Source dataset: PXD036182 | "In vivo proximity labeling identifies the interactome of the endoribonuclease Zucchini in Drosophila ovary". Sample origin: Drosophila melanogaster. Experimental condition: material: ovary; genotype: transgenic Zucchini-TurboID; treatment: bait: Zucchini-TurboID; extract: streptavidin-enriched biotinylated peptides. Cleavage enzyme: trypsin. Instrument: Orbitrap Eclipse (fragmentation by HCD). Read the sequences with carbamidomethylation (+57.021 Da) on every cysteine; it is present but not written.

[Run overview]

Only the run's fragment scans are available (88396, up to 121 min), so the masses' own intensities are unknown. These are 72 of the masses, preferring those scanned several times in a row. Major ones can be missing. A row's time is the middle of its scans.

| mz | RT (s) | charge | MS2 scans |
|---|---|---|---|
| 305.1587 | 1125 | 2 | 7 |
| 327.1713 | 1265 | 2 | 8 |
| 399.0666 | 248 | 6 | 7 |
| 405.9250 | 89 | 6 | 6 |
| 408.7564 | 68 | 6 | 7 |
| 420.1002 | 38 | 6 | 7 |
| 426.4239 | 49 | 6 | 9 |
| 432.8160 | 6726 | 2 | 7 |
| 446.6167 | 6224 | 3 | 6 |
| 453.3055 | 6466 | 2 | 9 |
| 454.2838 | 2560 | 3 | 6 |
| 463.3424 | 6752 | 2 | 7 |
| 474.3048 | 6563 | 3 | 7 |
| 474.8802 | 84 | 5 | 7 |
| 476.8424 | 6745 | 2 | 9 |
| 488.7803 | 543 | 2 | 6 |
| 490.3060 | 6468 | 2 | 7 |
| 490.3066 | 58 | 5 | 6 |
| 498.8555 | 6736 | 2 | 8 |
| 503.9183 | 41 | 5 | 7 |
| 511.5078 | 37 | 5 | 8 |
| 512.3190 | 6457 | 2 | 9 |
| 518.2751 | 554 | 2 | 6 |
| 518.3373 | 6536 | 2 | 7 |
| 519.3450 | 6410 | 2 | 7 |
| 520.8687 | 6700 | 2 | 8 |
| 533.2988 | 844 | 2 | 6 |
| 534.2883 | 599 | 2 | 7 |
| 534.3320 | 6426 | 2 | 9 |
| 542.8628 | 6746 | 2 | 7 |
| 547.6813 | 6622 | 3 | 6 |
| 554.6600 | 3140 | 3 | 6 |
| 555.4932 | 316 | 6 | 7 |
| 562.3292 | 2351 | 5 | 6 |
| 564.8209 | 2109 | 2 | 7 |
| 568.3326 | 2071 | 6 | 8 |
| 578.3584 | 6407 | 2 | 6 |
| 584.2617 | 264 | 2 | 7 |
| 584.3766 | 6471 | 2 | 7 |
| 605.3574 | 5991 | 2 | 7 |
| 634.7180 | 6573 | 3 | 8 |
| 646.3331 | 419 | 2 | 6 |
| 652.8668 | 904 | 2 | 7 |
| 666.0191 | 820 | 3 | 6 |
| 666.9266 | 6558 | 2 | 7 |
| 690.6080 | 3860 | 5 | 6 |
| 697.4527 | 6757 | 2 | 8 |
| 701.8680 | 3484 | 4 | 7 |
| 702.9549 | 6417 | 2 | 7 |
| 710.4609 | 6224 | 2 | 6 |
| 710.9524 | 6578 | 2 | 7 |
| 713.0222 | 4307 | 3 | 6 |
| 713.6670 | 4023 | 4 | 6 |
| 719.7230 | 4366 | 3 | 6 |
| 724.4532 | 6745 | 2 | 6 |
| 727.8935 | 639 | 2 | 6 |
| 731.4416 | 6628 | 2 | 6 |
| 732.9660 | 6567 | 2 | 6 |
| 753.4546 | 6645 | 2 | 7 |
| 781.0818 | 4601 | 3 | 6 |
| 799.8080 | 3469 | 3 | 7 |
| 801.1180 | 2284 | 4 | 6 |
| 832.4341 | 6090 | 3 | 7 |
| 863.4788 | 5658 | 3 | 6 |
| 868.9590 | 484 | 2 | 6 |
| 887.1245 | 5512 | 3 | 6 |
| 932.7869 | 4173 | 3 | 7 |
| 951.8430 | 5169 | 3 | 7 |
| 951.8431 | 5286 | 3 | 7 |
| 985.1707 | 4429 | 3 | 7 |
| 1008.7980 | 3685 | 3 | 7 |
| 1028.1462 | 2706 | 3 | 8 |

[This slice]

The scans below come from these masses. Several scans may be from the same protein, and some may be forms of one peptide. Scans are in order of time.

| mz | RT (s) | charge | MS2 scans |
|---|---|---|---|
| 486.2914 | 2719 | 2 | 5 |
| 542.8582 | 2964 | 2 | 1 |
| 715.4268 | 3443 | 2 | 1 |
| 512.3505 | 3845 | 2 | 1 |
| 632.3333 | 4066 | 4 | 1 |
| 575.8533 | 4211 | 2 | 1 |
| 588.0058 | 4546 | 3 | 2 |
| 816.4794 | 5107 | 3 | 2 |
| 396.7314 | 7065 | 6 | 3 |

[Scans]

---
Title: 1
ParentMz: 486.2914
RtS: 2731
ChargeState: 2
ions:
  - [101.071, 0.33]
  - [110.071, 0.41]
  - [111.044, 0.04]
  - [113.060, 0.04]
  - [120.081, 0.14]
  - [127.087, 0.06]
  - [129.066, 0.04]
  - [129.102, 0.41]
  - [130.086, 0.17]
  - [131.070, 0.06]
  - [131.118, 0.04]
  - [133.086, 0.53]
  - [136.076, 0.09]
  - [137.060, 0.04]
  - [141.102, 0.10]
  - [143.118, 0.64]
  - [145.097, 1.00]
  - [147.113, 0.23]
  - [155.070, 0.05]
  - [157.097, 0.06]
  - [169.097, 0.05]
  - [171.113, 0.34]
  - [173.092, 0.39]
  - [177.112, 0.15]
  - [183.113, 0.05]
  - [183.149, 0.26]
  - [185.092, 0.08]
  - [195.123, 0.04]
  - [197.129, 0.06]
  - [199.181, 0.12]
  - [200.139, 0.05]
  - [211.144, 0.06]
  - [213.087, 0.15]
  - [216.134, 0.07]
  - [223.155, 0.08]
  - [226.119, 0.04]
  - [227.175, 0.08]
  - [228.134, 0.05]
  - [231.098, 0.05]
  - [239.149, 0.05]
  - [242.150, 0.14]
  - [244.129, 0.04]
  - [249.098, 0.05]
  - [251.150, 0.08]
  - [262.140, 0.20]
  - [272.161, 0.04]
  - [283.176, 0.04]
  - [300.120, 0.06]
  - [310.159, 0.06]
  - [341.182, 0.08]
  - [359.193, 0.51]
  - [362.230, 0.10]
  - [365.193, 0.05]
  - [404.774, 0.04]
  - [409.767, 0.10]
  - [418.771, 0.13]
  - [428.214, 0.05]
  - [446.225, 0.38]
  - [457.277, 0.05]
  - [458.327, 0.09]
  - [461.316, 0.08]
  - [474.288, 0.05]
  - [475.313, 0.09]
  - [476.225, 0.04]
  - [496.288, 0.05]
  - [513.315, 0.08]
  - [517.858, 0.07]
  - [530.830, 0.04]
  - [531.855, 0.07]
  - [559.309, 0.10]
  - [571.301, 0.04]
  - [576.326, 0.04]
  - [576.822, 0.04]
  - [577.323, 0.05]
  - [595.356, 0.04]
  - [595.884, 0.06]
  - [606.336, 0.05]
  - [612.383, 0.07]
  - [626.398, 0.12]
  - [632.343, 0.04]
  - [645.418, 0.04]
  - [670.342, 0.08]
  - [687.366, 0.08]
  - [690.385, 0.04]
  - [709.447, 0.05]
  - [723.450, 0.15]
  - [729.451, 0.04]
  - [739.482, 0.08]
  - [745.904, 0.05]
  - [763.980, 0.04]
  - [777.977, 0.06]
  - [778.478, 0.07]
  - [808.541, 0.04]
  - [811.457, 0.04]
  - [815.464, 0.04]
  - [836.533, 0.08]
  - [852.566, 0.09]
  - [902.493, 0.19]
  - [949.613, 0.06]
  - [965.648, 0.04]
Fragment assignments: no assignments
Candidate: unknown

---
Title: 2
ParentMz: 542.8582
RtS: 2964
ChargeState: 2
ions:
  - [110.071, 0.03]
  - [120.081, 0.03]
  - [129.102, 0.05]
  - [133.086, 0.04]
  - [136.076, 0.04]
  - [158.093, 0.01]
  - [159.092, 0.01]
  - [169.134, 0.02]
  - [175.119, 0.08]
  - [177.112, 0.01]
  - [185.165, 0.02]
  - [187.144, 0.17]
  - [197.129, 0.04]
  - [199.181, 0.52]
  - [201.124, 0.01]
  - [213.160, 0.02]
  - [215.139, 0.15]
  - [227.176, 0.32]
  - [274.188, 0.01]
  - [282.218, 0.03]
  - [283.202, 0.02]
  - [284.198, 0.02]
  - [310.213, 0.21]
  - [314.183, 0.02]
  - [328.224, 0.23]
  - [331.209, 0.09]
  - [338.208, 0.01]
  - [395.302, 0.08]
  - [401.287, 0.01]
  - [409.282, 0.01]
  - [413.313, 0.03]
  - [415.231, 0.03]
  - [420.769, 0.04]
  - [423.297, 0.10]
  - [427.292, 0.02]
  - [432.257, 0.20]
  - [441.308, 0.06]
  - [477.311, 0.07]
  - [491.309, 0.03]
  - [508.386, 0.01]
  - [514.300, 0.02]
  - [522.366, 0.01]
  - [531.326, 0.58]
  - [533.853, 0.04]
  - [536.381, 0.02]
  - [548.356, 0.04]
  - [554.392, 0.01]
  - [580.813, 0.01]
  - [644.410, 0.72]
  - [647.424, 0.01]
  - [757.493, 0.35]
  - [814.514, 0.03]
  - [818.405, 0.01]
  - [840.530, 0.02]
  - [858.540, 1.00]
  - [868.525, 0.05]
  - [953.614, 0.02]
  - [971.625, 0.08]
Fragment assignments: 175.119 (y1 +R), 274.188 (y2 +V), 331.209 (y3 +G), 432.257 (y4 +T), 531.326 (y5 +V), 644.410 (y6 +I), 757.493 (y7 +L), 858.540 (y8 +T), 971.625 (y9 +L), 227.176 (b2 +LL), 328.224 (b3 +T), 441.308 (b4 +L), 554.392 (b5 +I), 158.093 (y1-NH3), 314.183 (y3-NH3), 415.231 (y4-NH3), 514.300 (y5-NH3), 840.530 (y8-H2O), 420.769 (y8-H2O(2+)), 953.614 (y9-H2O), 477.311 (y9-H2O(2+)), 310.213 (b3-H2O), 423.297 (b4-H2O), 536.381 (b5-H2O), 199.181 (a2), 413.313 (a4), 533.853 (prec-H2O(2+)), 185.165 (int(IV-CO)), 187.144 (int(LT-CO)), 197.129 (int(LT-H2O)), 201.124 (int(VT)), 213.160 (int(IV)), 215.139 (int(LT)), 427.292 (int(TLIV))
Candidate: LLTLIVTGVR, high
Source protein: Annexin B10 (AnxB10, P22465)

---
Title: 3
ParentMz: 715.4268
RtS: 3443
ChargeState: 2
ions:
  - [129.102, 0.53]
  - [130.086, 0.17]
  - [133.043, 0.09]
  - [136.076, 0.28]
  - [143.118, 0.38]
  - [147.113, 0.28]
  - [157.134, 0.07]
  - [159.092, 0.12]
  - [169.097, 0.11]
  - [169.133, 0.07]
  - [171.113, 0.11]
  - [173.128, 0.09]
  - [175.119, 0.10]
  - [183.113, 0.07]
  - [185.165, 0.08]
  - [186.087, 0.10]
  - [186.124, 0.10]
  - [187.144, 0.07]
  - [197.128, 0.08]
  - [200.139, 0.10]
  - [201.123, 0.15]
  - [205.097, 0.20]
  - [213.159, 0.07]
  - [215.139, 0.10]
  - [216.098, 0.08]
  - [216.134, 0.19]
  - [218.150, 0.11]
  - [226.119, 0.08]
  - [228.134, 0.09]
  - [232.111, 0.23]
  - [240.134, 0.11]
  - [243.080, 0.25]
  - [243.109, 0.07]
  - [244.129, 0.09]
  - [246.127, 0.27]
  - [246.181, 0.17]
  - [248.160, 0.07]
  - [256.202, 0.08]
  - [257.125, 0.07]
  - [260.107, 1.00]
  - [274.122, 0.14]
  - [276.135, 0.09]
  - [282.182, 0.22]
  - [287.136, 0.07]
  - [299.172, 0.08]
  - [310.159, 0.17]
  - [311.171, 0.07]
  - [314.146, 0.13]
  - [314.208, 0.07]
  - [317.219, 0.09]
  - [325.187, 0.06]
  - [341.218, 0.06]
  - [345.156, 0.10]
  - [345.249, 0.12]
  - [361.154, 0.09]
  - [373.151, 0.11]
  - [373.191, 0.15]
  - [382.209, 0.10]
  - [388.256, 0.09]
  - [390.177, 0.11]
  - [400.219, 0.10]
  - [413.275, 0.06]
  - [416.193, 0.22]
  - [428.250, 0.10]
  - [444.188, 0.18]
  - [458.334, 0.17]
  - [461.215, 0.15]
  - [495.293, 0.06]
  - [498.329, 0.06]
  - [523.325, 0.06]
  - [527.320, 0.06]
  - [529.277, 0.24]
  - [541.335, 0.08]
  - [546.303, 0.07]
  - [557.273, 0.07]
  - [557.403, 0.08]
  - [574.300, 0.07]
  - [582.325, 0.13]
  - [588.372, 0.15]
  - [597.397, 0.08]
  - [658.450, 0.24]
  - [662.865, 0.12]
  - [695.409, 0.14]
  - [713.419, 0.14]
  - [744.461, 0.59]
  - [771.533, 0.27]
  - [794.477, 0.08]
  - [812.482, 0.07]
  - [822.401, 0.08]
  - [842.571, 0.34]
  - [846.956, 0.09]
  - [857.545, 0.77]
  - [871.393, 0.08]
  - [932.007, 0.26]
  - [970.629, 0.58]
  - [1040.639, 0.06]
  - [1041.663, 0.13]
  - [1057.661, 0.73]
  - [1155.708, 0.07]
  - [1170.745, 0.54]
Fragment assignments: 147.113 (y1 +K), 246.181 (y2 +V), 345.249 (y3 +V), 458.334 (y4 +L), 557.403 (y5 +V), 658.450 (y6 +T), 771.533 (y7 +I), 842.571 (y8 +A), 970.629 (y9 +Q), 1057.661 (y10 +S), 1170.745 (y11 +L), 260.107 (b2 +VC), 373.191 (b3 +L), 129.102 (y1-H2O), 130.086 (y1-NH3), 413.275 (y8-NH3(2+)), 1040.639 (y10-NH3), 232.111 (a2), 287.136 (int(SQA)), 314.208 (int(ITV)), 361.154 (int(CLS)), 400.219 (int(LSQA)), 133.043 (C(cam) immonium)
Candidate: VCLSQAITVLVVK, high
Source protein: Lethal (2) 01810 (l(2)01810, F2YPN7)
Apparently also in the isolation window: FGANAILGVSLAVAK (2+), giving 205.097 (b2), 218.150 (y2), 276.135 (b3), 317.219 (y3), 388.256 (y4), 390.177 (b4), 461.215 (b5), 574.300 (b6), 588.372 (y6), 744.461 (y8), 857.545 (y9), 1041.663 (y11), 1155.708 (y12)

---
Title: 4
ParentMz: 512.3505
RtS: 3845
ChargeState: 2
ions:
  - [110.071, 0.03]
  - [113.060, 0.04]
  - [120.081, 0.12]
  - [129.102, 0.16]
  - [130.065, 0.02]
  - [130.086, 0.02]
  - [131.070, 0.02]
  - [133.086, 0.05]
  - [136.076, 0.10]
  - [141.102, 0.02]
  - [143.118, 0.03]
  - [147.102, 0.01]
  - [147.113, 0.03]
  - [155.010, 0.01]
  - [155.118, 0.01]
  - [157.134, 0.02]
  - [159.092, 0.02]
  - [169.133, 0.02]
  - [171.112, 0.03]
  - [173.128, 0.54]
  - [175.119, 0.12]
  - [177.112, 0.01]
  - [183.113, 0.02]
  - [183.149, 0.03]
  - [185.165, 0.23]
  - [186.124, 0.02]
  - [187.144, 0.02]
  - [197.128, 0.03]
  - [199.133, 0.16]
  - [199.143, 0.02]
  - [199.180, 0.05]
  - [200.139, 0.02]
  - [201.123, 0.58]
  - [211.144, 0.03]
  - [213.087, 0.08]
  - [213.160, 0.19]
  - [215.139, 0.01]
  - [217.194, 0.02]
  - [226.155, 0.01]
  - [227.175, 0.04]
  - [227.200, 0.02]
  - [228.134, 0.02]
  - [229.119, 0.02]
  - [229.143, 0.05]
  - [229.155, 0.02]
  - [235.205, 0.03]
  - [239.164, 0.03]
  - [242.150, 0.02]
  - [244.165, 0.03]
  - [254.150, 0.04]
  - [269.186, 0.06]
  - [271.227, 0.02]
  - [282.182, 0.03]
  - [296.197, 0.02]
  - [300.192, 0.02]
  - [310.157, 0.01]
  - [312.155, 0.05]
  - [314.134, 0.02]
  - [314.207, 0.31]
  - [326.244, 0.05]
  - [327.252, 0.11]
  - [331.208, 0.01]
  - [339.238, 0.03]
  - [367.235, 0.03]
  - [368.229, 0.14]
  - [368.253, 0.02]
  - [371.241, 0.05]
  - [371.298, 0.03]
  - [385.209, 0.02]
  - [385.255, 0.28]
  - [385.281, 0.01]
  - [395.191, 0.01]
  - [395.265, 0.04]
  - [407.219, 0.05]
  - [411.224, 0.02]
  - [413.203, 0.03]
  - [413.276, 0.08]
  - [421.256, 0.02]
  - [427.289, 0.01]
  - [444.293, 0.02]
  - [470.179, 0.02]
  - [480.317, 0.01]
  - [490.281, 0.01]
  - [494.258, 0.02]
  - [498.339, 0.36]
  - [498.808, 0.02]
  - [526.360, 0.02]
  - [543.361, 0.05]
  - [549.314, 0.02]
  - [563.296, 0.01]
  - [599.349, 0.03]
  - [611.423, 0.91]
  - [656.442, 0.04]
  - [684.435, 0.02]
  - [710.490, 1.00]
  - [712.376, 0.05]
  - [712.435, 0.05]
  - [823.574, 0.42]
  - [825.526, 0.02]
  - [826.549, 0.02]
Fragment assignments: 175.119 (y1 +R), 385.255 (y3 +PL), 498.339 (y4 +I), 611.423 (y5 +L), 710.490 (y6 +V), 823.574 (y7 +I), 201.123 (b2 +SL), 314.207 (b3 +I), 413.276 (b4 +V), 526.360 (b5 +L), 368.229 (y3-NH3), 183.113 (b2-H2O), 296.197 (b3-H2O), 395.265 (b4-H2O), 173.128 (a2), 385.281 (a4), 183.149 (int(IP-CO)), 185.165 (int(IV-CO)), 199.180 (int(LI-CO)), 211.144 (int(IP)), 213.160 (int(IV)), 227.175 (int(LI)), 326.244 (int(LIV))
Candidate: SLIVLIPLR, high
Source protein: Cysteine protease (Atg4b, Q9VF80)

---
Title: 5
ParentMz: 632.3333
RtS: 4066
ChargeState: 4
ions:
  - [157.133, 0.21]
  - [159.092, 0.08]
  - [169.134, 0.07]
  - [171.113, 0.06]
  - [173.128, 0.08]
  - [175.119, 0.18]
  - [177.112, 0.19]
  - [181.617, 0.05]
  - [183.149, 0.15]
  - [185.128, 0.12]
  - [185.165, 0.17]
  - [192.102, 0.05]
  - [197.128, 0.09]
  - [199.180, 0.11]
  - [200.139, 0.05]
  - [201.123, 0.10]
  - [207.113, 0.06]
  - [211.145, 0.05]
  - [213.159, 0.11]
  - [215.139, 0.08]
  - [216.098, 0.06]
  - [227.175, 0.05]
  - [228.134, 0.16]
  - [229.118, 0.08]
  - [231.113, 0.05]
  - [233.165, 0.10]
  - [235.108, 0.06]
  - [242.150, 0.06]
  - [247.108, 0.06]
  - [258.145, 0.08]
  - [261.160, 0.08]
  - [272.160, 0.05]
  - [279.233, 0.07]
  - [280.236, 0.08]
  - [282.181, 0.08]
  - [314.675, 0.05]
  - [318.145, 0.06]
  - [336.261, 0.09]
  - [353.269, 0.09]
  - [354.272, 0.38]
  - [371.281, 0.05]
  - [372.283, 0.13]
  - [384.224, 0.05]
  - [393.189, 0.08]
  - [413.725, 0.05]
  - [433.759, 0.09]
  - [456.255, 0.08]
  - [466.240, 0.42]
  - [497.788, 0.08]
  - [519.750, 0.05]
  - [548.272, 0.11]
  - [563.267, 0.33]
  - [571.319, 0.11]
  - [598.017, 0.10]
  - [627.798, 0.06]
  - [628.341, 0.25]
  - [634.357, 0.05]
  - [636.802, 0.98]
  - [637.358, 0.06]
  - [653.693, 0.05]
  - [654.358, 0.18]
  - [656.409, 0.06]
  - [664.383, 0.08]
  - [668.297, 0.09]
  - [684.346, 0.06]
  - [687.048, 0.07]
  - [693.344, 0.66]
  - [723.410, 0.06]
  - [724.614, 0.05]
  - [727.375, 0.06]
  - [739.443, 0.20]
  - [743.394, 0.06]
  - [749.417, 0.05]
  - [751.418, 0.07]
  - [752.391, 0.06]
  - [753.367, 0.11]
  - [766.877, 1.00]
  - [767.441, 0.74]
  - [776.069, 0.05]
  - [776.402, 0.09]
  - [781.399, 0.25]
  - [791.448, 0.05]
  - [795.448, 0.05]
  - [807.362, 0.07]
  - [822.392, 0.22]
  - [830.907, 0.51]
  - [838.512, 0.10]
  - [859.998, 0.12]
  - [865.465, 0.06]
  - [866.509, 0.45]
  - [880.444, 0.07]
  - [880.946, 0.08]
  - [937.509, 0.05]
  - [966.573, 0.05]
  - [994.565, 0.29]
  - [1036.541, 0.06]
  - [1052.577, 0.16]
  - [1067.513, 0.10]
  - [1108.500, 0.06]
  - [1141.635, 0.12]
Fragment assignments: 175.119 (y1 +R), 466.240 (y4 +GSF), 668.297 (y6 +SD), 519.750 (y9(2+) +VRD), 563.267 (y10(2+) +S), 636.802 (y11(2+) +F), 693.344 (y12(2+) +L), 766.877 (y13(2+) +F), 830.907 (y14(2+) +Q), 880.444 (y15(2+) +V), 781.399 (y20(3+)), 185.128 (b2 +AI), 456.255 (b4 +DR), 654.358 (b6 +PT), 767.441 (b7 +L), 384.224 (b7(2+)), 866.509 (b8 +V), 433.759 (b8(2+)), 994.565 (b9 +Q), 497.788 (b9(2+)), 1141.635 (b10 +F), 571.319 (b10(2+)), 1108.500 (y10-NH3), 627.798 (y11-H2O(2+)), 822.392 (y14-NH3(2+)), 157.133 (a2), 272.160 (a3), 739.443 (a7), 838.512 (a8), 966.573 (a9), 185.165 (int(LV-CO)), 197.128 (int(TL-H2O)), 200.139 (int(VQ-CO)), 201.123 (int(ID-CO)), 207.113 (int(FS-CO)), 213.159 (int(LV)), 215.139 (int(TL)), 228.134 (int(VQ)), 229.118 (int(ID)), 233.165 (int(FL-CO)), 235.108 (int(FS)), 261.160 (int(FL)), 880.946 (y15(2+) 13C)
Candidate: AIDRPTLVQFLFSVRDSDGSFR, high
Source protein: Protein farnesyltransferase subunit beta (Fntb, Q9VEV7)

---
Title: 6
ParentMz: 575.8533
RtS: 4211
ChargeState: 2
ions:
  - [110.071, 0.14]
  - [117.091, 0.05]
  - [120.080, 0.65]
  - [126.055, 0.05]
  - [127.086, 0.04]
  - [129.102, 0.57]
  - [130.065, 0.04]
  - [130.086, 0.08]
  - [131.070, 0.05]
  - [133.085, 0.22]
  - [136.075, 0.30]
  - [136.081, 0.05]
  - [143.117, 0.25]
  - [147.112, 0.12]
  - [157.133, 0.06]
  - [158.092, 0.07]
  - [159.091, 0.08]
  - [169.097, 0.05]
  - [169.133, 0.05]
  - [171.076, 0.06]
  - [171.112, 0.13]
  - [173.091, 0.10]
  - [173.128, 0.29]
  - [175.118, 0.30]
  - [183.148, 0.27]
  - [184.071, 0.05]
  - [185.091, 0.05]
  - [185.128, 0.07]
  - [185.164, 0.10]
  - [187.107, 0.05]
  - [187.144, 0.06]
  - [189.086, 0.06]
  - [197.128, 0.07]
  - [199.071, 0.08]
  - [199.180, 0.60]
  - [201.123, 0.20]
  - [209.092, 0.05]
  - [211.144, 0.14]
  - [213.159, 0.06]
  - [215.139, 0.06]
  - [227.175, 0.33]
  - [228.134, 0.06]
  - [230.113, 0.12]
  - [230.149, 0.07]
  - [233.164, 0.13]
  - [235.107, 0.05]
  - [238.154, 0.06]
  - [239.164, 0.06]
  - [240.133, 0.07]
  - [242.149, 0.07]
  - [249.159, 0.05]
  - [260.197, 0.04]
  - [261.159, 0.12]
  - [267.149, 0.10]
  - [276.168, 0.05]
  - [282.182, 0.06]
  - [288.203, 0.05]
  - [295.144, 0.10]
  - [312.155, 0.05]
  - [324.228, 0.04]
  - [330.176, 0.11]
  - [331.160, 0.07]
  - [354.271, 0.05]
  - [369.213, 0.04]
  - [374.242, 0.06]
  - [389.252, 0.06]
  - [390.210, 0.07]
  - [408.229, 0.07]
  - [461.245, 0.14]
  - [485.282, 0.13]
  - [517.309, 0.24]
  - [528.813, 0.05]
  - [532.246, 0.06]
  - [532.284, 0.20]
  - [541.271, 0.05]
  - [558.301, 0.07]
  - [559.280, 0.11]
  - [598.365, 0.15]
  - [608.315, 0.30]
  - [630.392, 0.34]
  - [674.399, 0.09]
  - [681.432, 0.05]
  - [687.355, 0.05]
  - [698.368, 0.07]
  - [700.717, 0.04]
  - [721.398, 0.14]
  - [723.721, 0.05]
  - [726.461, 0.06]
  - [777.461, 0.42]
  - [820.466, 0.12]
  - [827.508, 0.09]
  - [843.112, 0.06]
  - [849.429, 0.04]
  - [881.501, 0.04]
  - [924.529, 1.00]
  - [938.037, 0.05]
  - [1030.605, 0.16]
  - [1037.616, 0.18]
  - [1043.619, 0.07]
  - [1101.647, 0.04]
Fragment assignments: 175.118 (y1 +R), 276.168 (y2 +T), 389.252 (y3 +I), 517.309 (y4 +Q), 630.392 (y5 +L), 777.461 (y6 +F), 924.529 (y7 +F), 1037.616 (y8 +L), 227.175 (b2 +IL), 374.242 (b3 +F), 158.092 (y1-NH3), 199.180 (a2), 408.229 (int(LFF)), 120.080 (F immonium)
Candidate: ILFFLQITR, high
Source protein: Mediator of RNA polymerase II transcription subunit 14 (MED14, Q9W0P8)
Apparently also in the isolation window: SLESPIAPIVIFATNR (3+), giving 201.123 (b2), 390.210 (y3), 461.245 (y4), 608.315 (y5), 698.368 (b7), 721.398 (y6), 820.466 (y7), 1030.605 (y9), 1101.647 (y10)

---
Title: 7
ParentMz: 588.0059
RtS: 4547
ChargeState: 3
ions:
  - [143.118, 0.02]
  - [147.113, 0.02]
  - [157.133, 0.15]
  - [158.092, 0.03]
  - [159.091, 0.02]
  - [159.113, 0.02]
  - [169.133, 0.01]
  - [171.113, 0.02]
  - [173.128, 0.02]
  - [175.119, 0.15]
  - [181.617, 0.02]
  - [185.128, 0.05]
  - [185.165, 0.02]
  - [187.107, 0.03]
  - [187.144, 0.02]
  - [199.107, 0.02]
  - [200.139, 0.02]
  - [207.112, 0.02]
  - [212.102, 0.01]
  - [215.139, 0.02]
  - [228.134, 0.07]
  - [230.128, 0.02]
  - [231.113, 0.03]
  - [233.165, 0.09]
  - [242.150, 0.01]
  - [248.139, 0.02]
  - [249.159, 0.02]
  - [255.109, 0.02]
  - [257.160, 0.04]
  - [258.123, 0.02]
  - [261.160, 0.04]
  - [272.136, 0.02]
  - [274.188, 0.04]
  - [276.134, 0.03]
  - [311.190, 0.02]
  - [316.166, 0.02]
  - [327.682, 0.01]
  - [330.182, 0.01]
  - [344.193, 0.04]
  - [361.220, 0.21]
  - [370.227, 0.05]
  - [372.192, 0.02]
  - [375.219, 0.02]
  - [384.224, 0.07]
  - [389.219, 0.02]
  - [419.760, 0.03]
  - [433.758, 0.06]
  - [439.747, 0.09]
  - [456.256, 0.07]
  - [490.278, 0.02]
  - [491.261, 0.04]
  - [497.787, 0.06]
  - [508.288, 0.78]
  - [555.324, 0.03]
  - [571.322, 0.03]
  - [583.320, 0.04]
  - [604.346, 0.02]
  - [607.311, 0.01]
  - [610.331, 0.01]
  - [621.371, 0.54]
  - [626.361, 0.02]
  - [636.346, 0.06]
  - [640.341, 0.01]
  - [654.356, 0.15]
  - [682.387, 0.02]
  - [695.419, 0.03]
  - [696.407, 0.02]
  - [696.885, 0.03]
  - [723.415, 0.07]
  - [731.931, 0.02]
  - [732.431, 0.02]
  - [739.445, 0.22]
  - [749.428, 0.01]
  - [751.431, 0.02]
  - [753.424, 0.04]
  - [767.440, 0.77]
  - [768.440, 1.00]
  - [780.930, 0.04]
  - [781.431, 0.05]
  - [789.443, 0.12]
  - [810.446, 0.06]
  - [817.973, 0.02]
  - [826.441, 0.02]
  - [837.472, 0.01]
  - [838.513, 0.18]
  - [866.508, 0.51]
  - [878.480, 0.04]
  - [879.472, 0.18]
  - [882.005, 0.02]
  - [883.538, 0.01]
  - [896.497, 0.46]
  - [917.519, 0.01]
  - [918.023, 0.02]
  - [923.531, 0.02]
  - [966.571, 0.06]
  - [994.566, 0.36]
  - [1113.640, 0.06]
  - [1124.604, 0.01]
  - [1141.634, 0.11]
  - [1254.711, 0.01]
Against scan 5, the neutral mass is about 764.31 Da lighter. The peaks in common include that scan's b7(2+), b8, b8(2+), b9, b9(2+), b10, b10(2+) and y1. Shifted by that mass, divided by the ion's charge: that scan's y12(2+) to 311.190 (y5(2+) here).
Fragment assignments: 175.119 (y1 +R), 274.188 (y2 +V), 361.220 (y3 +S), 508.288 (y4 +F), 621.371 (y5 +L), 311.190 (y5(2+)), 768.440 (y6 +F), 896.497 (y7 +Q), 731.931 (y12(2+)), 789.443 (y13(2+) +D), 185.128 (b2 +AI), 456.256 (b4 +DR), 654.356 (b6 +PT), 327.682 (b6(2+)), 767.440 (b7 +L), 384.224 (b7(2+)), 866.508 (b8 +V), 433.758 (b8(2+)), 994.566 (b9 +Q), 497.787 (b9(2+)), 1141.634 (b10 +F), 571.322 (b10(2+)), 1254.711 (b11 +L), 158.092 (y1-NH3), 257.160 (y2-NH3), 344.193 (y3-NH3), 490.278 (y4-H2O), 491.261 (y4-NH3), 604.346 (y5-NH3), 878.480 (y7-H2O), 879.472 (y7-NH3), 439.747 (y7-H2O(2+)), 723.415 (y12-NH3(2+)), 780.930 (y13-NH3(2+)), 837.472 (y14-NH3(2+)), 636.346 (b6-H2O), 749.428 (b7-H2O), 375.219 (b7-H2O(2+)), 1124.604 (b10-NH3), 157.133 (a2), 626.361 (a6), 739.445 (a7), 838.513 (a8), 966.571 (a9), 1113.640 (a10), 159.113 (int(SV-CO)), 171.113 (int(PT-CO)), 187.107 (int(SV)), 187.144 (int(TL-CO)), 199.107 (int(PT)), 200.139 (int(VQ-CO)), 215.139 (int(TL)), 228.134 (int(VQ)), 233.165 (int(FL-CO)), 248.139 (int(QF-CO)), 261.160 (int(FL)), 272.136 (int(DR)), 276.134 (int(QF)), 389.219 (int(QFL)), 732.431 (y12(2+) 13C), 781.431 (y13-NH3(2+) 13C)
Candidate: AIDRPTLVQFLFSVR, high
Source protein: Protein farnesyltransferase subunit beta (Fntb, Q9VEV7)

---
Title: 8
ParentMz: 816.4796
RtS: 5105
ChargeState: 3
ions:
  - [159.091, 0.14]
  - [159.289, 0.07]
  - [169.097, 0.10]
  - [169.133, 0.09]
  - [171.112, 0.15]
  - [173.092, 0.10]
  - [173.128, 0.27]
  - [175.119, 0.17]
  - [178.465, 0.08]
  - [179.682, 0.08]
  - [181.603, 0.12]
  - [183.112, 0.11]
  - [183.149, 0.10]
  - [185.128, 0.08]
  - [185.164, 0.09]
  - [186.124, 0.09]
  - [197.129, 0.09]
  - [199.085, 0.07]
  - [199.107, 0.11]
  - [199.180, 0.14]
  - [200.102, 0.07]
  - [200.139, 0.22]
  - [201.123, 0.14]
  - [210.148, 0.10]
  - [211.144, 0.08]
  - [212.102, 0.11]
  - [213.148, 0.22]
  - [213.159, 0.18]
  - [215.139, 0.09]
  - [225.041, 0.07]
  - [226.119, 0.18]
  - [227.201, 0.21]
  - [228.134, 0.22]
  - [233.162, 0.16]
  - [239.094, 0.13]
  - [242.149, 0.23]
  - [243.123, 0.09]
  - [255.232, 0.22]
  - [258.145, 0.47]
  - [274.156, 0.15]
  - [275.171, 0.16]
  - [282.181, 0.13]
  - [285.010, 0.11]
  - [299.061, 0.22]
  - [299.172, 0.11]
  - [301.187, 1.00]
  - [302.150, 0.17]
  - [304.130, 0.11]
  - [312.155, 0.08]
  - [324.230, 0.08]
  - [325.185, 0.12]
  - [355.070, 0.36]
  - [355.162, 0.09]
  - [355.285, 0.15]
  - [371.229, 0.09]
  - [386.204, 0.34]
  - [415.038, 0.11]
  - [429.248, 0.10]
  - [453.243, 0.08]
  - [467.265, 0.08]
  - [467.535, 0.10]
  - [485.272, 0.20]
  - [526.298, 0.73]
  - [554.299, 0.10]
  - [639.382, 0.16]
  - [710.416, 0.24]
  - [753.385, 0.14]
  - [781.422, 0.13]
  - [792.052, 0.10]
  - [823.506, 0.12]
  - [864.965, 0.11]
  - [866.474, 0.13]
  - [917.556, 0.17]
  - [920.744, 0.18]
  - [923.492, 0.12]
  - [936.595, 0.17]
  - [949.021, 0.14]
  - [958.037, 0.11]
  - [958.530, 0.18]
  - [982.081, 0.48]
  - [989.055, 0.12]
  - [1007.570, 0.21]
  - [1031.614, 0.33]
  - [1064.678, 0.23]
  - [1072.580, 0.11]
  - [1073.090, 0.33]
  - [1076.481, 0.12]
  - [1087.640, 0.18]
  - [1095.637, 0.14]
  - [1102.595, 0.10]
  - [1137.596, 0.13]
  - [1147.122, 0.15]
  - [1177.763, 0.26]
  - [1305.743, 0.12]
Fragment assignments: 301.187 (y3 +PGK), 429.248 (y4 +Q), 526.298 (y5 +P), 639.382 (y6 +L), 710.416 (y7 +A), 823.506 (y8 +L), 936.595 (y9 +I), 1064.678 (y10 +K), 1177.763 (y11 +L), 917.556 (y18(2+)), 982.081 (y19(2+) +E), 1031.614 (y20(2+) +V), 1095.637 (y21(2+) +Q), 258.145 (b3 +SGL), 386.204 (b4 +Q), 485.272 (b5 +V), 186.124 (y2-H2O), 467.265 (b5-H2O), 282.181 (int(ALP)), 299.172 (int(GLQ))
Candidate: SGLQVEANATSLVLKILALPQPGK, high
Source protein: Mediator of RNA polymerase II transcription subunit 14 (MED14, Q9W0P8)

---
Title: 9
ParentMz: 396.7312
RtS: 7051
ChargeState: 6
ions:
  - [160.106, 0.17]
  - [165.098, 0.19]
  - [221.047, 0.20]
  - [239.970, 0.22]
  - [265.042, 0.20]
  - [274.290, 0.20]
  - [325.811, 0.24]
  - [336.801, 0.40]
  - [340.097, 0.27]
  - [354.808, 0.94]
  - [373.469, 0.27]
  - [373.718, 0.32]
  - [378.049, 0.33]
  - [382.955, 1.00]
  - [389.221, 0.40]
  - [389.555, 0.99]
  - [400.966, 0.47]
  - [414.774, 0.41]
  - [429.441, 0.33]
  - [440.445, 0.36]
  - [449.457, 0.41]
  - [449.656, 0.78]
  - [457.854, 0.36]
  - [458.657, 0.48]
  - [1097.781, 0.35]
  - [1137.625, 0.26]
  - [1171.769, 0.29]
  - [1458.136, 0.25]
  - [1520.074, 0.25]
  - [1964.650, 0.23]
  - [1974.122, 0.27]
Fragment assignments: no assignments
Candidate: unassigned

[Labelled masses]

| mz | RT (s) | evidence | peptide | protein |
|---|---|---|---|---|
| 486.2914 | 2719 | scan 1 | unknown | - |
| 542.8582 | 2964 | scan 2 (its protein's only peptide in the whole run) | LLTLIVTGVR | AnxB10 (rests on one peptide) |
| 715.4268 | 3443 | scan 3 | VCLSQAITVLVVK | Lethal (2) 01810 (F2YPN7) |
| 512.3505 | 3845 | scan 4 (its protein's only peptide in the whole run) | SLIVLIPLR | Atg4b (rests on one peptide) |
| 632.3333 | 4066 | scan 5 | AIDRPTLVQFLFSVRDSDGSFR | Fntb |
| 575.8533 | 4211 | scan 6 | ILFFLQITR | MED14 |
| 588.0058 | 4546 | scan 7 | AIDRPTLVQFLFSVR | Fntb |
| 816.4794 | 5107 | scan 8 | SGLQVEANATSLVLKILALPQPGK | MED14 |
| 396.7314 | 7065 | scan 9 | unknown | - |

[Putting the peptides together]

- Scans 5 and 7: 2 peptides of Protein farnesyltransferase subunit beta (Fntb, Q9VEV7). These scans cover residues 158-179 of its 419 residues.
- Scans 6 and 8: 2 peptides of Mediator of RNA polymerase II transcription subunit 14 (MED14, Q9W0P8). These scans cover residues 673-696 and 1402-1410 of its 1553 residues.